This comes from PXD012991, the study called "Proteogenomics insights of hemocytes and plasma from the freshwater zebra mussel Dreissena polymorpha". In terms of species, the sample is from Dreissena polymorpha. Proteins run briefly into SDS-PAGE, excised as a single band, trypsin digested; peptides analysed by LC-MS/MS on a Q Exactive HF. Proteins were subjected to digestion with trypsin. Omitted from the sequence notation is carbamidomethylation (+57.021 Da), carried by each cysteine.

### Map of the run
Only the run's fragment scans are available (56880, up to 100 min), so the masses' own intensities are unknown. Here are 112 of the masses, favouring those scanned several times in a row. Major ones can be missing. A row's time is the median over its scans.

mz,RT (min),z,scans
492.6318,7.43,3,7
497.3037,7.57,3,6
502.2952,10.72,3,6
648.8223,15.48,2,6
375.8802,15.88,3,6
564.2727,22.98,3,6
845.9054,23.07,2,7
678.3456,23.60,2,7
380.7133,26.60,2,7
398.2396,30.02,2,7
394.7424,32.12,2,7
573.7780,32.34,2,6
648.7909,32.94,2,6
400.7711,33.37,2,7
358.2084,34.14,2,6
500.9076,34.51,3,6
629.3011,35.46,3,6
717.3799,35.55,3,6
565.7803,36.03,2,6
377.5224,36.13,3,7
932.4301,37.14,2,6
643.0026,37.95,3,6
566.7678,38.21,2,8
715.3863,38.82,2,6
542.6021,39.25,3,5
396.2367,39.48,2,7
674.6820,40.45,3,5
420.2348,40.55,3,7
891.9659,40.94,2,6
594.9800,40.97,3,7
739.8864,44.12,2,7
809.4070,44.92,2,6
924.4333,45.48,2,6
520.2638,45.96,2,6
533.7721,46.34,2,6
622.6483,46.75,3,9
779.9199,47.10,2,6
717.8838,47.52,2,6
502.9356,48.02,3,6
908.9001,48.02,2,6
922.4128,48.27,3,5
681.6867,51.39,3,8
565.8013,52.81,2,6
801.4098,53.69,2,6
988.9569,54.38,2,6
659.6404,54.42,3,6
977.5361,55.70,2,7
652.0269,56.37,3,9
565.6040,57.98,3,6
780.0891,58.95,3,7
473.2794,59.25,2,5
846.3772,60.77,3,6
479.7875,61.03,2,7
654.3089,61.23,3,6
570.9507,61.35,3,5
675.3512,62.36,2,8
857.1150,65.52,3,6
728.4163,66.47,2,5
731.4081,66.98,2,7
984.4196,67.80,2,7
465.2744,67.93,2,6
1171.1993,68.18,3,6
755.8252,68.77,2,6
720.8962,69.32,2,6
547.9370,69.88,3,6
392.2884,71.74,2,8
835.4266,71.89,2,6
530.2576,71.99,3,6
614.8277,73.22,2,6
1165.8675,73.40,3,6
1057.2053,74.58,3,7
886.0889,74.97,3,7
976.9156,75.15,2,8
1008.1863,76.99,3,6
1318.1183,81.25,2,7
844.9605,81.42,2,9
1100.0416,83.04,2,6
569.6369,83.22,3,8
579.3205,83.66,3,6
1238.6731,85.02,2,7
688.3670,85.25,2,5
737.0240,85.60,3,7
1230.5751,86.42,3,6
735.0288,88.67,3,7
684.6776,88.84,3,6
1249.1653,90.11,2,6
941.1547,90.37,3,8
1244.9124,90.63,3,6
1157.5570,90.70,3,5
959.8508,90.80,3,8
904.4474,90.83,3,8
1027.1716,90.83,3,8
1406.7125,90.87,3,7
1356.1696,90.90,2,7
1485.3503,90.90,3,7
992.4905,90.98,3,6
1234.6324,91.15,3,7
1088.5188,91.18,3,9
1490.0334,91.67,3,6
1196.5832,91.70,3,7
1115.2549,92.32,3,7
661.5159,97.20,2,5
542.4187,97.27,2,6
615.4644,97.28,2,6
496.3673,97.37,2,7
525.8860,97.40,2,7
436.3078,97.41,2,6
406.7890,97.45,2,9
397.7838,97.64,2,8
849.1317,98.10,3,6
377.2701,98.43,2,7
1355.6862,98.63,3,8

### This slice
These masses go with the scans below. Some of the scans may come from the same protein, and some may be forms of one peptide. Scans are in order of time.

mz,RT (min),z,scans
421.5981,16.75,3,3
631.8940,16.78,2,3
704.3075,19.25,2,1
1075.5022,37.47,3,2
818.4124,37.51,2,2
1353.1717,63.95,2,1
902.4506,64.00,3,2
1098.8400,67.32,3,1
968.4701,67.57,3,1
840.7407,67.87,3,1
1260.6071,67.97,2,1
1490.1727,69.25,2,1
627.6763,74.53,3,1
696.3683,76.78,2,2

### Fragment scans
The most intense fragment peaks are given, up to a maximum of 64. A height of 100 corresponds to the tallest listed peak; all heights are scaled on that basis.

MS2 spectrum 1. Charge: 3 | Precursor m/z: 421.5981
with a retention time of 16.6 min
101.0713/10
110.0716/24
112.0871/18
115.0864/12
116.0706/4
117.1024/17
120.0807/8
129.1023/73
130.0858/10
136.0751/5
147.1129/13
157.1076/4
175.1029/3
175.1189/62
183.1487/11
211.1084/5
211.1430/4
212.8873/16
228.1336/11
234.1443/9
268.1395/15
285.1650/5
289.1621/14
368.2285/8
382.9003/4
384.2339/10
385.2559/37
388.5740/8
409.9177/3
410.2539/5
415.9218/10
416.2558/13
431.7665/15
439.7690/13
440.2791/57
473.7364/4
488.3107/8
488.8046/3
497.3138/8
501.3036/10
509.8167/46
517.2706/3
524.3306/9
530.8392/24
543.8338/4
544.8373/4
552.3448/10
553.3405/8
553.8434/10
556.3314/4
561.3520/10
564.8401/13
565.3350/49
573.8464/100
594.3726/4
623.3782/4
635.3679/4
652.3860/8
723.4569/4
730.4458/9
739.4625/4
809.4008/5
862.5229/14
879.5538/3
Leading candidate: VQRPIQRPIR, probability 99%
Labelled peaks: 101.0713 -> immonium Q | 112.0871 -> immonium R-NH3 | 157.1076 -> y1-H2O | 175.1189 -> y1 | 183.1487 -> PI-CO internal | 211.1084 -> b2-NH3 | 211.1430 -> PI internal | 228.1336 -> b2 | 285.1650 -> QR internal | 368.2285 -> y3-NH3 | 384.2339 -> b3 | 385.2559 -> y3 | 388.5740 -> y9(3+) | 415.9218 -> parent-NH3(3+) | 416.2558 -> parent-NH3(3+) isotope | 431.7665 -> y7-NH3(2+) | 439.7690 -> b7(2+) | 440.2791 -> y7(2+) | 509.8167 -> y8-NH3(2+) | 524.3306 -> y4-NH3 | 544.8373 -> b9(2+) | 573.8464 -> y9-NH3(2+) | 594.3726 -> b5 | 652.3860 -> y5-NH3 | 862.5229 -> y7-NH3 | 879.5538 -> y7

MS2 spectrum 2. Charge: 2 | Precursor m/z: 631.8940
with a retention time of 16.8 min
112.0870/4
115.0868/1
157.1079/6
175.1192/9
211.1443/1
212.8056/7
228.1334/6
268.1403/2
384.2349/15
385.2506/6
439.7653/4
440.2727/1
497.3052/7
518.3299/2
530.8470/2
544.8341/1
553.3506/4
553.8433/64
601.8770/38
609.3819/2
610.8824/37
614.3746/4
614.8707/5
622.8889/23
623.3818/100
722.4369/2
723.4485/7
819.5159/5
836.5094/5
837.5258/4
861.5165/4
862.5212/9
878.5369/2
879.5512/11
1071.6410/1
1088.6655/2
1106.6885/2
The same neutral mass as scan 1, at another charge and at about the same time. The peaks in common include scan 1's b2, b3, b7(2+), b9(2+), y1, y3, y7 and y7(2+).
Leading candidate: VQRPIQRPIR, probability 99%
Labelled peaks: 112.0870 -> immonium R-NH3 | 157.1079 -> y1-H2O | 175.1192 -> y1 | 211.1443 -> PI internal | 228.1334 -> b2 | 384.2349 -> b3 | 385.2506 -> y3 | 439.7653 -> b7(2+) | 440.2727 -> y7(2+) | 518.3299 -> y8(2+) | 544.8341 -> b9(2+) | 622.8889 -> parent-H2O(2+) | 623.3818 -> parent-NH3(2+) | 722.4369 -> b6 | 861.5165 -> b7-NH3 | 862.5212 -> y7-NH3 | 878.5369 -> b7 | 879.5512 -> y7 | 1071.6410 -> b9-NH3 | 1088.6655 -> b9

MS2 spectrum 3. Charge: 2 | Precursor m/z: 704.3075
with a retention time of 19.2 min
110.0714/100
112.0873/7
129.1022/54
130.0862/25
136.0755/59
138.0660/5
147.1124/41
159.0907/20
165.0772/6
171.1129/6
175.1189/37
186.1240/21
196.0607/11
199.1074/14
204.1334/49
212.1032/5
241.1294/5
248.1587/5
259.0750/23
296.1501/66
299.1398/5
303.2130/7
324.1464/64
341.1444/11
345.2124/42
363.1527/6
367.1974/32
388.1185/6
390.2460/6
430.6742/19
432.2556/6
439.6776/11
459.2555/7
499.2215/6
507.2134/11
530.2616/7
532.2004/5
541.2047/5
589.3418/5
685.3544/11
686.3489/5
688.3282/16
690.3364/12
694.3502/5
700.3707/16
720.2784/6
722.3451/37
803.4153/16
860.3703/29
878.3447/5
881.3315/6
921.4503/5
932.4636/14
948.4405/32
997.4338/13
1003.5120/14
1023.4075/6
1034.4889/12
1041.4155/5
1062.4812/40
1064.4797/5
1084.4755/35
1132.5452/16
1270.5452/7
Leading candidate: HWSHGDGTYYGK, probability 99%
Labelled peaks: 110.0714 -> immonium H | 129.1022 -> y1-H2O | 130.0862 -> y1-NH3 | 136.0755 -> immonium Y | 147.1124 -> y1 | 159.0907 -> immonium W | 186.1240 -> y2-H2O | 204.1334 -> y2 | 296.1501 -> a2 | 324.1464 -> b2 | 367.1974 -> y3 | 430.6742 -> b8-H2O(2+) | 439.6776 -> b8(2+) | 499.2215 -> y9(2+) | 530.2616 -> y4 | 688.3282 -> y6 | 720.2784 -> b6 | 860.3703 -> y8 | 878.3447 -> b8 | 997.4338 -> y9 | 1023.4075 -> b9-H2O | 1041.4155 -> b9 | 1084.4755 -> y10 | 1270.5452 -> y11
Probably mixed in: TRYATEPENPTK (2+), giving 248.1587 -> y2 | 345.2124 -> y3 | 459.2555 -> y4 | 685.3544 -> y6 | 722.3451 -> b6 | 948.4405 -> b8 | 1062.4812 -> b9

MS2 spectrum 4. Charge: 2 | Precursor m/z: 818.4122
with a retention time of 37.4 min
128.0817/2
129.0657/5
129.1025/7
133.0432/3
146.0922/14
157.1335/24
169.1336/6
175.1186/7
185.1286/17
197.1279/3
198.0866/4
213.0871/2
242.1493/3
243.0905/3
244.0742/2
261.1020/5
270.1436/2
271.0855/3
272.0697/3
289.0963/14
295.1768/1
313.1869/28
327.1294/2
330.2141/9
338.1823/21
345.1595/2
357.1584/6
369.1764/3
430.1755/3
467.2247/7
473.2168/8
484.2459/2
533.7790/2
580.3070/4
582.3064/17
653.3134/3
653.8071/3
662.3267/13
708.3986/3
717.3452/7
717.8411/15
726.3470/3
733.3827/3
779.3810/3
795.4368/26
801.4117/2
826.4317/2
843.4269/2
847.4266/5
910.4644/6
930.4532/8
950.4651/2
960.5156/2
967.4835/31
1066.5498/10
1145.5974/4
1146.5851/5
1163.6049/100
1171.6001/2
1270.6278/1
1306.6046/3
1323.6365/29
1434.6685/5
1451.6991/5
Leading candidate: AIQCPVGDSKIEYR, probability 99%
Labelled peaks: 133.0432 -> immonium C(cam) | 157.1335 -> a2 | 169.1336 -> PV-CO internal | 175.1186 -> y1 | 185.1286 -> b2 | 197.1279 -> PV internal | 242.1493 -> IQ internal | 261.1020 -> QC-CO internal | 289.0963 -> QC internal | 295.1768 -> b3-H2O | 313.1869 -> b3 | 338.1823 -> y2 | 357.1584 -> CPV internal | 369.1764 -> PVGD internal | 467.2247 -> y3 | 473.2168 -> b4 | 484.2459 -> y8(2+) | 533.7790 -> y9(2+) | 580.3070 -> y4 | 582.3064 -> y10(2+) | 653.3134 -> y11-H2O(2+) | 653.8071 -> y11-NH3(2+) | 662.3267 -> y11(2+) | 708.3986 -> y5 | 717.3452 -> y12-H2O(2+) | 717.8411 -> y12-NH3(2+) | 795.4368 -> y6 | 910.4644 -> y7 | 950.4651 -> y8-NH3 | 967.4835 -> y8 | 1066.5498 -> y9 | 1145.5974 -> y10-H2O | 1146.5851 -> y10-NH3 | 1163.6049 -> y10 | 1306.6046 -> y11-NH3 | 1323.6365 -> y11 | 1434.6685 -> y12-NH3 | 1451.6991 -> y12

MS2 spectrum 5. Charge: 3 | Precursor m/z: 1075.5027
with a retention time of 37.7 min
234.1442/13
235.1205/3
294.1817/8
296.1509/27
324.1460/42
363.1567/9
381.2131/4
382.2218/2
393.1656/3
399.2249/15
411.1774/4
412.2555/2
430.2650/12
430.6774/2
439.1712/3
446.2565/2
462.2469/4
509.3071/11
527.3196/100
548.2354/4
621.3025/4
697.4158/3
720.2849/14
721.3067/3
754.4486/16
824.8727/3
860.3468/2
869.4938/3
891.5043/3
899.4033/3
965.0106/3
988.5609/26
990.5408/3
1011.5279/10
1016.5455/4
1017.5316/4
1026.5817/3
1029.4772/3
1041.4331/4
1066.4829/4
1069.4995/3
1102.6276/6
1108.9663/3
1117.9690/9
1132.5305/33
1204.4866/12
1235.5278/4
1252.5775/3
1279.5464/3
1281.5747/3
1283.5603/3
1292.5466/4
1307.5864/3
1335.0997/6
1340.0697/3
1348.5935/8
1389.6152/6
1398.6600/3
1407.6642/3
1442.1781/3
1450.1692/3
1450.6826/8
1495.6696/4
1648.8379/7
Leading candidate: HWSHGDGTYYGKGEGGACSLNPHGGLPPVSK with an M+2 precursor, probability 85%
Labelled peaks: 234.1442 -> y2 | 235.1205 -> PH internal | 294.1817 -> PPV internal | 296.1509 -> a2 | 324.1460 -> b2 | 381.2131 -> PPVS internal | 393.1656 -> b3-H2O | 411.1774 -> b3 | 412.2555 -> y4-H2O | 430.2650 -> y4 | 430.6774 -> b8-H2O(2+) | 446.2565 -> y9(2+) | 462.2469 -> LNPH internal | 509.3071 -> y5-H2O | 527.3196 -> y5 | 548.2354 -> b4 | 697.4158 -> y7 | 720.2849 -> b6 | 754.4486 -> y8 | 860.3468 -> b8-H2O | 891.5043 -> y9 | 988.5609 -> y10 | 1041.4331 -> b9 | 1108.9663 -> b21-H2O(2+) | 1117.9690 -> b21(2+) | 1204.4866 -> b10 | 1340.0697 -> b26-NH3(2+) | 1348.5935 -> b26(2+) | 1389.6152 -> b12 | 1450.1692 -> y29(2+) | 1450.6826 -> y29(2+) isotope

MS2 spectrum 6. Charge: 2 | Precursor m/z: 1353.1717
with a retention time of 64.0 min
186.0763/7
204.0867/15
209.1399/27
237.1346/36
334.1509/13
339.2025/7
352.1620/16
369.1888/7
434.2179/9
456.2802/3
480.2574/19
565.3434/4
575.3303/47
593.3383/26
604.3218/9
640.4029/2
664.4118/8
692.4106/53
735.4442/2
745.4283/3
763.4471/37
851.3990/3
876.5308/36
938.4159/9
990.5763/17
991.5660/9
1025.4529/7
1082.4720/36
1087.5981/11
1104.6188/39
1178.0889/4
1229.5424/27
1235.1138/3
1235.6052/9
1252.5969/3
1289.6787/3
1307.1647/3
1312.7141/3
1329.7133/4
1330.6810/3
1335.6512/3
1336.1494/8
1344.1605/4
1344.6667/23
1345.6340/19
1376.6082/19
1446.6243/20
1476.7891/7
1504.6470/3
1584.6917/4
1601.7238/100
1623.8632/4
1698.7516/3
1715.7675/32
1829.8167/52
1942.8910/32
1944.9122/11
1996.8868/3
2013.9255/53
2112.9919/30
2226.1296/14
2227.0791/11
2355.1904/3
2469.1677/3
Leading candidate: HVDKLVALNNPQFFGSSSCGLCVR, probability 99%
Labelled peaks: 209.1399 -> a2 | 237.1346 -> b2 | 334.1509 -> b3-H2O | 352.1620 -> b3 | 434.2179 -> y3 | 456.2802 -> VDKL internal | 480.2574 -> b4 | 565.3434 -> a5 | 575.3303 -> b5-H2O | 593.3383 -> b5 | 604.3218 -> y5 | 664.4118 -> a6 | 692.4106 -> b6 | 745.4283 -> b7-H2O | 763.4471 -> b7 | 876.5308 -> b8 | 938.4159 -> y8 | 990.5763 -> b9 | 1025.4529 -> y9 | 1082.4720 -> y10 | 1087.5981 -> b10-NH3 | 1104.6188 -> b10 | 1229.5424 -> y11 | 1235.1138 -> y22(2+) | 1312.7141 -> b12-NH3 | 1329.7133 -> b12 | 1344.1605 -> parent-H2O(2+) | 1344.6667 -> parent-NH3(2+) | 1376.6082 -> y12 | 1476.7891 -> b13 | 1584.6917 -> y14-NH3 | 1601.7238 -> y14 | 1623.8632 -> b14 | 1698.7516 -> y15-NH3 | 1715.7675 -> y15 | 1829.8167 -> y16 | 1942.8910 -> y17 | 1996.8868 -> y18-NH3 | 2013.9255 -> y18 | 2112.9919 -> y19

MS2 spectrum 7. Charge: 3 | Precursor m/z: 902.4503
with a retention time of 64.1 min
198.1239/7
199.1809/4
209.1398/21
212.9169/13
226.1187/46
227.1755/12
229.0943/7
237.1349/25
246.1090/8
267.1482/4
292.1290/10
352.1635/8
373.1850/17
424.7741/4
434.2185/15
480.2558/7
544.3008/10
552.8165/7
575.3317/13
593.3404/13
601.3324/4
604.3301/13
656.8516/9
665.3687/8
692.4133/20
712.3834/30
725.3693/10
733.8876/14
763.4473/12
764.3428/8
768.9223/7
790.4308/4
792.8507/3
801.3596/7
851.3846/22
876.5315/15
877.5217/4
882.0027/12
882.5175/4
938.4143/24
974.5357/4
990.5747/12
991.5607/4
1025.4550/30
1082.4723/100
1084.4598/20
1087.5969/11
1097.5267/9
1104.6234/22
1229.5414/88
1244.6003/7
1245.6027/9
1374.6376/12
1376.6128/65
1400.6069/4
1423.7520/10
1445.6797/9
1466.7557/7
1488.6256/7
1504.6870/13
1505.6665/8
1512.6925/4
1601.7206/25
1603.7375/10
Same neutral mass as scan 6, in a different charge state and at about the same time. The peaks in common include that scan's y3, y5, y8, y9, y10, y11, y12 and y14.
Leading candidate: HVDKLVALNNPQFFGSSSCGLCVR, probability 99%
Labelled peaks: 198.1239 -> PQ-CO internal | 209.1398 -> a2 | 226.1187 -> PQ internal | 229.0943 -> NN internal | 237.1349 -> b2 | 292.1290 -> FGS internal | 352.1635 -> b3 | 373.1850 -> PQF internal | 434.2185 -> y3 | 480.2558 -> b4 | 544.3008 -> b10-NH3(2+) | 552.8165 -> b10(2+) | 575.3317 -> b5-H2O | 593.3404 -> b5 | 601.3324 -> b11(2+) | 604.3301 -> y5 | 656.8516 -> b12-NH3(2+) | 665.3687 -> b12(2+) | 692.4133 -> b6 | 763.4473 -> b7 | 764.3428 -> y6 | 792.8507 -> y14-NH3(2+) | 801.3596 -> y14(2+) | 851.3846 -> y7 | 876.5315 -> b8 | 938.4143 -> y8 | 990.5747 -> b9 | 1025.4550 -> y9 | 1082.4723 -> y10 | 1087.5969 -> b10-NH3 | 1104.6234 -> b10 | 1229.5414 -> y11 | 1376.6128 -> y12 | 1504.6870 -> y13 | 1601.7206 -> y14

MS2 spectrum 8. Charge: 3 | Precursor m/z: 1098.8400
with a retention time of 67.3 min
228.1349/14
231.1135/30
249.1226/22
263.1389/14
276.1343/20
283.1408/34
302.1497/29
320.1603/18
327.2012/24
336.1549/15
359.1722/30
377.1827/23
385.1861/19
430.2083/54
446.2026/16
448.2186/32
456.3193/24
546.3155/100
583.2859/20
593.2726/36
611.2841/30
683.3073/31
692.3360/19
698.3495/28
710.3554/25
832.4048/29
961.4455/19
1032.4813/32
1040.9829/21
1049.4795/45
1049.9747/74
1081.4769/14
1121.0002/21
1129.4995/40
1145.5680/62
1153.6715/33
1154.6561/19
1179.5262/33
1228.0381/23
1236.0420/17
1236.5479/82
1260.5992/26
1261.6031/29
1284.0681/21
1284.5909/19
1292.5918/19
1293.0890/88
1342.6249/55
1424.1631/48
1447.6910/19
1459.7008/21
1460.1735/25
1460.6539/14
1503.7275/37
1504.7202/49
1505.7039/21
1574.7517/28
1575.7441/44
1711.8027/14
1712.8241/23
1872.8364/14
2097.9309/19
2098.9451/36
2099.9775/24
Leading candidate: GAFTAYVIN[+0.9840]VCPECHAGSVDLAENGDGRWK, probability 50%
Labelled peaks: 231.1135 -> FT-H2O internal | 249.1226 -> FT internal | 263.1389 -> YV internal | 276.1343 -> b3 | 302.1497 -> AFT-H2O internal | 320.1603 -> AFT internal | 336.1549 -> TAY internal | 359.1722 -> b4-H2O | 377.1827 -> b4 | 430.2083 -> b5-H2O | 448.2186 -> b5 | 546.3155 -> y4 | 583.2859 -> a6 | 593.2726 -> b6-H2O | 611.2841 -> b6 | 692.3360 -> b7-H2O | 710.3554 -> b7 | 832.4048 -> y7 | 961.4455 -> y8 | 1032.4813 -> y9 | 1049.4795 -> y19(2+) | 1049.9747 -> y19(2+) isotope | 1129.4995 -> y20(2+) | 1145.5680 -> y10 | 1228.0381 -> y22-NH3(2+) | 1236.5479 -> y22(2+) | 1260.5992 -> y11 | 1261.6031 -> y11 isotope | 1284.0681 -> y23-H2O(2+) | 1284.5909 -> y23-NH3(2+) | 1293.0890 -> y23(2+) | 1342.6249 -> y24(2+) | 1424.1631 -> y25(2+) | 1503.7275 -> y14 | 1504.7202 -> y14 isotope | 1574.7517 -> y15 | 1575.7441 -> y15 isotope | 1711.8027 -> y16 | 2097.9309 -> y19 | 2098.9451 -> y19 isotope

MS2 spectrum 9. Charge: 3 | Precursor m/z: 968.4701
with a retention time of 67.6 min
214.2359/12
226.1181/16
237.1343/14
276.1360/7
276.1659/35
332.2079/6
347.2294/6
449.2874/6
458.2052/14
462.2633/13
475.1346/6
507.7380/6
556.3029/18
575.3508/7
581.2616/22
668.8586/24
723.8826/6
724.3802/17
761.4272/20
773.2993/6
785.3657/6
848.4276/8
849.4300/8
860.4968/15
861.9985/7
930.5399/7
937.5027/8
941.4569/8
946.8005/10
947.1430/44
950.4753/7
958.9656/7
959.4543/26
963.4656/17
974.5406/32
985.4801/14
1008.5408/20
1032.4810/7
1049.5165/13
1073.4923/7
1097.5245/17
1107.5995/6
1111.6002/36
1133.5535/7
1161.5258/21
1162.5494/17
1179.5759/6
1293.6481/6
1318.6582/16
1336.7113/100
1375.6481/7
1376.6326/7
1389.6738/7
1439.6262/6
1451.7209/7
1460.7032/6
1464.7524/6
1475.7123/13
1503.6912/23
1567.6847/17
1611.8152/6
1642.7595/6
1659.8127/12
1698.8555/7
Leading candidate: NERM[+15.9949]PSTTVEMFQPQHNVWLSLSR, probability 90%
Labelled peaks: 226.1181 -> QP internal | 276.1360 -> FQ internal | 458.2052 -> b8-H2O(2+) | 462.2633 -> y4 | 507.7380 -> b9-H2O(2+) | 556.3029 -> y9(2+) | 575.3508 -> y5 | 581.2616 -> b10(2+) | 668.8586 -> y11(2+) | 723.8826 -> y12-H2O(2+) | 724.3802 -> y12-NH3(2+) | 761.4272 -> y6 | 860.4968 -> y7 | 974.5406 -> y8 | 1032.4810 -> b9 | 1097.5245 -> b10-CH4SO | 1111.6002 -> y9 | 1161.5258 -> b10 | 1336.7113 -> y11 | 1439.6262 -> b12 | 1503.6912 -> b13-CH4SO | 1567.6847 -> b13

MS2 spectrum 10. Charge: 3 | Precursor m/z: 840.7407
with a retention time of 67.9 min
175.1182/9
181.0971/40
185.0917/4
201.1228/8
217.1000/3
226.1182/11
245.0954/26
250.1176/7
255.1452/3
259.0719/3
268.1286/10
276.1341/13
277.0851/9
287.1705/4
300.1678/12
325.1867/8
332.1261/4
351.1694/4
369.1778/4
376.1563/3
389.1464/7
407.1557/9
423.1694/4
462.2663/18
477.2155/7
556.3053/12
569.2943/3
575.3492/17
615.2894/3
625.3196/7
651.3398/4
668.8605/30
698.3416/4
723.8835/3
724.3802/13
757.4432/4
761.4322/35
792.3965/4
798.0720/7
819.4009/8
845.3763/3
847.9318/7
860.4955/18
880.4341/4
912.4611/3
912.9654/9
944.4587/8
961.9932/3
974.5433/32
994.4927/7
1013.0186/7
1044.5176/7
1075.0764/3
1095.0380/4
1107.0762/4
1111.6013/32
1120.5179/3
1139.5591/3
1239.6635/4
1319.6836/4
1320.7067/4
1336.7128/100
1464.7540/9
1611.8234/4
Relative to scan 9, the neutral mass is about 383.19 Da lighter. The peaks in common include scan 9's y5, y6, y7, y8, y9, y9(2+), y11 and y11(2+).
Leading candidate: M[+15.9949]PSTTVEM[+15.9949]FQPQHNVWLSLSR, probability 99%
Labelled peaks: 175.1182 -> y1 | 181.0971 -> b2-CH4SO | 185.0917 -> PS internal | 201.1228 -> TV internal | 217.1000 -> a2 | 226.1182 -> QP internal | 245.0954 -> b2 | 259.0719 -> EM[+15.9949]-H2O internal | 268.1286 -> b3-CH4SO | 276.1341 -> FQ internal | 277.0851 -> EM[+15.9949] internal | 300.1678 -> WL internal | 332.1261 -> b3 | 369.1778 -> b4-CH4SO | 423.1694 -> M[+15.9949]FQ internal | 462.2663 -> y4 | 556.3053 -> y9(2+) | 569.2943 -> b6-CH4SO | 575.3492 -> y5 | 615.2894 -> b6-H2O | 668.8605 -> y11(2+) | 723.8835 -> y12-H2O(2+) | 724.3802 -> y12-NH3(2+) | 761.4322 -> y6 | 819.4009 -> parent-CH4SO(3+) | 860.4955 -> y7 | 912.4611 -> y15-CH4SO(2+) | 944.4587 -> y15(2+) | 974.5433 -> y8 | 1044.5176 -> y17(2+) | 1095.0380 -> y18(2+) | 1111.6013 -> y9 | 1239.6635 -> y10 | 1319.6836 -> y11-NH3 | 1336.7128 -> y11 | 1464.7540 -> y12 | 1611.8234 -> y13

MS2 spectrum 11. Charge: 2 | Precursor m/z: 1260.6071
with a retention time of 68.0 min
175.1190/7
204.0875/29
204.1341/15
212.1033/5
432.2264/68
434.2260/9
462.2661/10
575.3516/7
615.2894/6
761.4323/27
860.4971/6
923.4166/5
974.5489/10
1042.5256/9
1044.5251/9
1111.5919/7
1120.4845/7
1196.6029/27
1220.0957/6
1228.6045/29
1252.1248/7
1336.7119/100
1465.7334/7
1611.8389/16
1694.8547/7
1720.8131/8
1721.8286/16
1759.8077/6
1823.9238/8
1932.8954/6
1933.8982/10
The same neutral mass as scan 10, at another charge and at about the same time. The peaks in common include that scan's y5, y6, y7, y8, y9, y11, y13 and y17(2+).
Leading candidate: M[+15.9949]PSTTVEM[+15.9949]FQPQHNVWLSLSR, probability 99%
Labelled peaks: 175.1190 -> y1 | 462.2661 -> y4 | 575.3516 -> y5 | 615.2894 -> b6-H2O | 761.4323 -> y6 | 860.4971 -> y7 | 974.5489 -> y8 | 1044.5251 -> y17(2+) | 1111.5919 -> y9 | 1228.6045 -> parent-CH4SO(2+) | 1336.7119 -> y11 | 1611.8389 -> y13 | 1823.9238 -> y15-CH4SO

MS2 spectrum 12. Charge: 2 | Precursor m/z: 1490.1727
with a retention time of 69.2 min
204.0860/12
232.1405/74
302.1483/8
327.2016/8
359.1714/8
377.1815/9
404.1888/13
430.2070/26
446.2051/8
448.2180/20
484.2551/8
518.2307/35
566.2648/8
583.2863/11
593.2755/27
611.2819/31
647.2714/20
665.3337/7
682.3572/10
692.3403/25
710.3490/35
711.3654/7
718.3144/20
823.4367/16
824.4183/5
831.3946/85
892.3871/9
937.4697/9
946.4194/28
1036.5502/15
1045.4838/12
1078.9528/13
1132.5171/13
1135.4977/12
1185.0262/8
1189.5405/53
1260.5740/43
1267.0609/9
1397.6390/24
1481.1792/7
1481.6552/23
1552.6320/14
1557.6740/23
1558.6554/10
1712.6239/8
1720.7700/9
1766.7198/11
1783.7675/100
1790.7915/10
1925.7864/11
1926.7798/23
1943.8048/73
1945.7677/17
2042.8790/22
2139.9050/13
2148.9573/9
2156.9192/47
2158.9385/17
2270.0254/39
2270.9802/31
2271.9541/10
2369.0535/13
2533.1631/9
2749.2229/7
Leading candidate: GAFTAYVINVCPECHAGSVDLAENGDGR, probability 99%
Labelled peaks: 232.1405 -> y2 | 327.2016 -> VIN internal | 359.1714 -> b4-H2O | 377.1815 -> b4 | 404.1888 -> y4 | 430.2070 -> b5-H2O | 448.2180 -> b5 | 518.2307 -> y5 | 583.2863 -> a6 | 593.2755 -> b6-H2O | 611.2819 -> b6 | 647.2714 -> y6 | 682.3572 -> a7 | 692.3403 -> b7-H2O | 710.3490 -> b7 | 718.3144 -> y7 | 823.4367 -> b8 | 831.3946 -> y8 | 892.3871 -> y17(2+) | 937.4697 -> b9 | 946.4194 -> y9 | 1036.5502 -> b10 | 1045.4838 -> y10 | 1078.9528 -> y20(2+) | 1132.5171 -> y11 | 1135.4977 -> y21(2+) | 1185.0262 -> y22(2+) | 1189.5405 -> y12 | 1260.5740 -> y13 | 1397.6390 -> y14 | 1481.1792 -> parent-H2O(2+) | 1481.6552 -> parent-NH3(2+) | 1557.6740 -> y15 | 1766.7198 -> y17-NH3 | 1783.7675 -> y17 | 1790.7915 -> b16 | 1925.7864 -> y18-H2O | 1926.7798 -> y18-NH3 | 1943.8048 -> y18 | 2042.8790 -> y19 | 2139.9050 -> y20-NH3 | 2148.9573 -> b20 | 2156.9192 -> y20 | 2270.0254 -> y21 | 2369.0535 -> y22

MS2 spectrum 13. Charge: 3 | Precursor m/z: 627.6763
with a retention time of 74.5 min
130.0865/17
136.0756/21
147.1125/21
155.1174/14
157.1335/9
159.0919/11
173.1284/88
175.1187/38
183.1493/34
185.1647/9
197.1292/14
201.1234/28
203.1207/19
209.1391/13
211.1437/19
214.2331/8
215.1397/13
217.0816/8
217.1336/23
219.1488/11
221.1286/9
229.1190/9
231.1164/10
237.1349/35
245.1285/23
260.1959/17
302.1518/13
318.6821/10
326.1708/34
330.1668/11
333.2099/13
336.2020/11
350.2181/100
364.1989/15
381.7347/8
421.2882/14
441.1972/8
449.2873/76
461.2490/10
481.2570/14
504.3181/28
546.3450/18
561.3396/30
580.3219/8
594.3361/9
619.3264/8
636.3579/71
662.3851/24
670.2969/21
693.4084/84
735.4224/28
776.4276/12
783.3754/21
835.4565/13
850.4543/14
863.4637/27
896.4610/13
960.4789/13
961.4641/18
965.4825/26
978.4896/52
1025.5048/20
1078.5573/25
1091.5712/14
Leading candidate: IVHVPFPLDSNTGPFIK, probability 90%
Labelled peaks: 130.0865 -> y1-NH3 | 147.1125 -> y1 | 185.1647 -> a2 | 260.1959 -> y2 | 302.1518 -> GPF internal | 326.1708 -> PLD internal | 336.2020 -> VHV internal | 350.2181 -> b3 | 449.2873 -> b4 | 481.2570 -> HVPF internal | 504.3181 -> y4 | 546.3450 -> b5 | 561.3396 -> y5 | 662.3851 -> y6 | 693.4084 -> b6 | 776.4276 -> y7 | 863.4637 -> y8 | 960.4789 -> y9-H2O | 961.4641 -> y9-NH3 | 978.4896 -> y9 | 1091.5712 -> y10

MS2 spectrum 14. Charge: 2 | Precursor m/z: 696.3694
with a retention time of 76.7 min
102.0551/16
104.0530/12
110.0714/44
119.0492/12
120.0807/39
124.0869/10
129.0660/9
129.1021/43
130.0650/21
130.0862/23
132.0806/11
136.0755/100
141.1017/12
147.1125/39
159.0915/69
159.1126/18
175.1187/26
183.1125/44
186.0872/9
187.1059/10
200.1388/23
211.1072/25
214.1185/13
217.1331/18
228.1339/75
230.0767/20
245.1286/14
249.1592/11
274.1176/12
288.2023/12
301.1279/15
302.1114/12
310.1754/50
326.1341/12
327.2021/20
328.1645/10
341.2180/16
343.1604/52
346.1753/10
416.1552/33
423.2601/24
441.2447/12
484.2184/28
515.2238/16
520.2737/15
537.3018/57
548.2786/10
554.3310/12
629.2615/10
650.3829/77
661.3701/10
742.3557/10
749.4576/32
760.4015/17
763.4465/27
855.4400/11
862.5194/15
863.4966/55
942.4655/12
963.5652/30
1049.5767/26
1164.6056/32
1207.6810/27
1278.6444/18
Leading candidate: INDWNVLNLYK, probability 99%
Labelled peaks: 129.1021 -> y1-H2O | 130.0862 -> y1-NH3 | 136.0755 -> immonium Y | 147.1125 -> y1 | 159.0915 -> immonium W | 200.1388 -> a2 | 211.1072 -> b2-NH3 | 214.1185 -> NV internal | 228.1339 -> b2 | 230.0767 -> ND internal | 274.1176 -> DW-CO internal | 301.1279 -> WN internal | 302.1114 -> DW internal | 310.1754 -> y2 | 326.1341 -> b3-NH3 | 327.2021 -> NVL internal | 341.2180 -> LNL internal | 343.1604 -> b3 | 416.1552 -> NDW internal | 423.2601 -> y3 | 441.2447 -> NVLN internal | 515.2238 -> DWNV internal | 520.2737 -> y4-NH3 | 537.3018 -> y4 | 650.3829 -> y5 | 742.3557 -> b6 | 749.4576 -> y6 | 855.4400 -> b7 | 863.4966 -> y7 | 1049.5767 -> y8 | 1164.6056 -> y9 | 1278.6444 -> y10

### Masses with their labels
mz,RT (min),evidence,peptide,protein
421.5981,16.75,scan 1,VQRPIQRPIR,Uncharacterized protein (A0A9D4H414)
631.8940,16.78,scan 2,VQRPIQRPIR,Uncharacterized protein (A0A9D4H414)
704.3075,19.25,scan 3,HWSHGDGTYYGK,Uncharacterized protein (A0A9D4H414)
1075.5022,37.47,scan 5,HWSHGDGTYYGKGEGGACSLNPHGGLPPVSK with an M+2 precursor,Uncharacterized protein (A0A9D4H414)
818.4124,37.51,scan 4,AIQCPVGDSKIEYR,Uncharacterized protein (A0A9D4H414)
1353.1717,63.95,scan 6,HVDKLVALNNPQFFGSSSCGLCVR,Uncharacterized protein (A0A9D4H414)
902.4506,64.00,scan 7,HVDKLVALNNPQFFGSSSCGLCVR,Uncharacterized protein (A0A9D4H414)
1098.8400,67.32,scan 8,GAFTAYVIN[+0.9840]VCPECHAGSVDLAENGDGRWK (uncertain),"Uncharacterized protein (A0A9D4H414), if the peptide is right"
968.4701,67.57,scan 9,NERM[+15.9949]PSTTVEMFQPQHNVWLSLSR,Uncharacterized protein (A0A9D4H414)
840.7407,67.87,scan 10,M[+15.9949]PSTTVEM[+15.9949]FQPQHNVWLSLSR,Uncharacterized protein (A0A9D4H414)
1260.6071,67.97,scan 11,M[+15.9949]PSTTVEM[+15.9949]FQPQHNVWLSLSR,Uncharacterized protein (A0A9D4H414)
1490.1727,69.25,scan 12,GAFTAYVINVCPECHAGSVDLAENGDGR,Uncharacterized protein (A0A9D4H414)
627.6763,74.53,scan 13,IVHVPFPLDSNTGPFIK,Protein FAM91A1 (A0A9D4KZP2)
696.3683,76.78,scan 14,INDWNVLNLYK,Uncharacterized protein (A0A9D4H414)

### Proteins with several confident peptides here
- Scans 1, 2, 3, 4, 5, 6, 7, 9, 10, 11, 12 and 14: 9 peptides of Uncharacterized protein (DPMN_131114, A0A9D4H414). These scans cover residues 19-84, 99-126, 133-146, 161-184 and 198-207 of its 248 residues. Scan 8 may belong here too.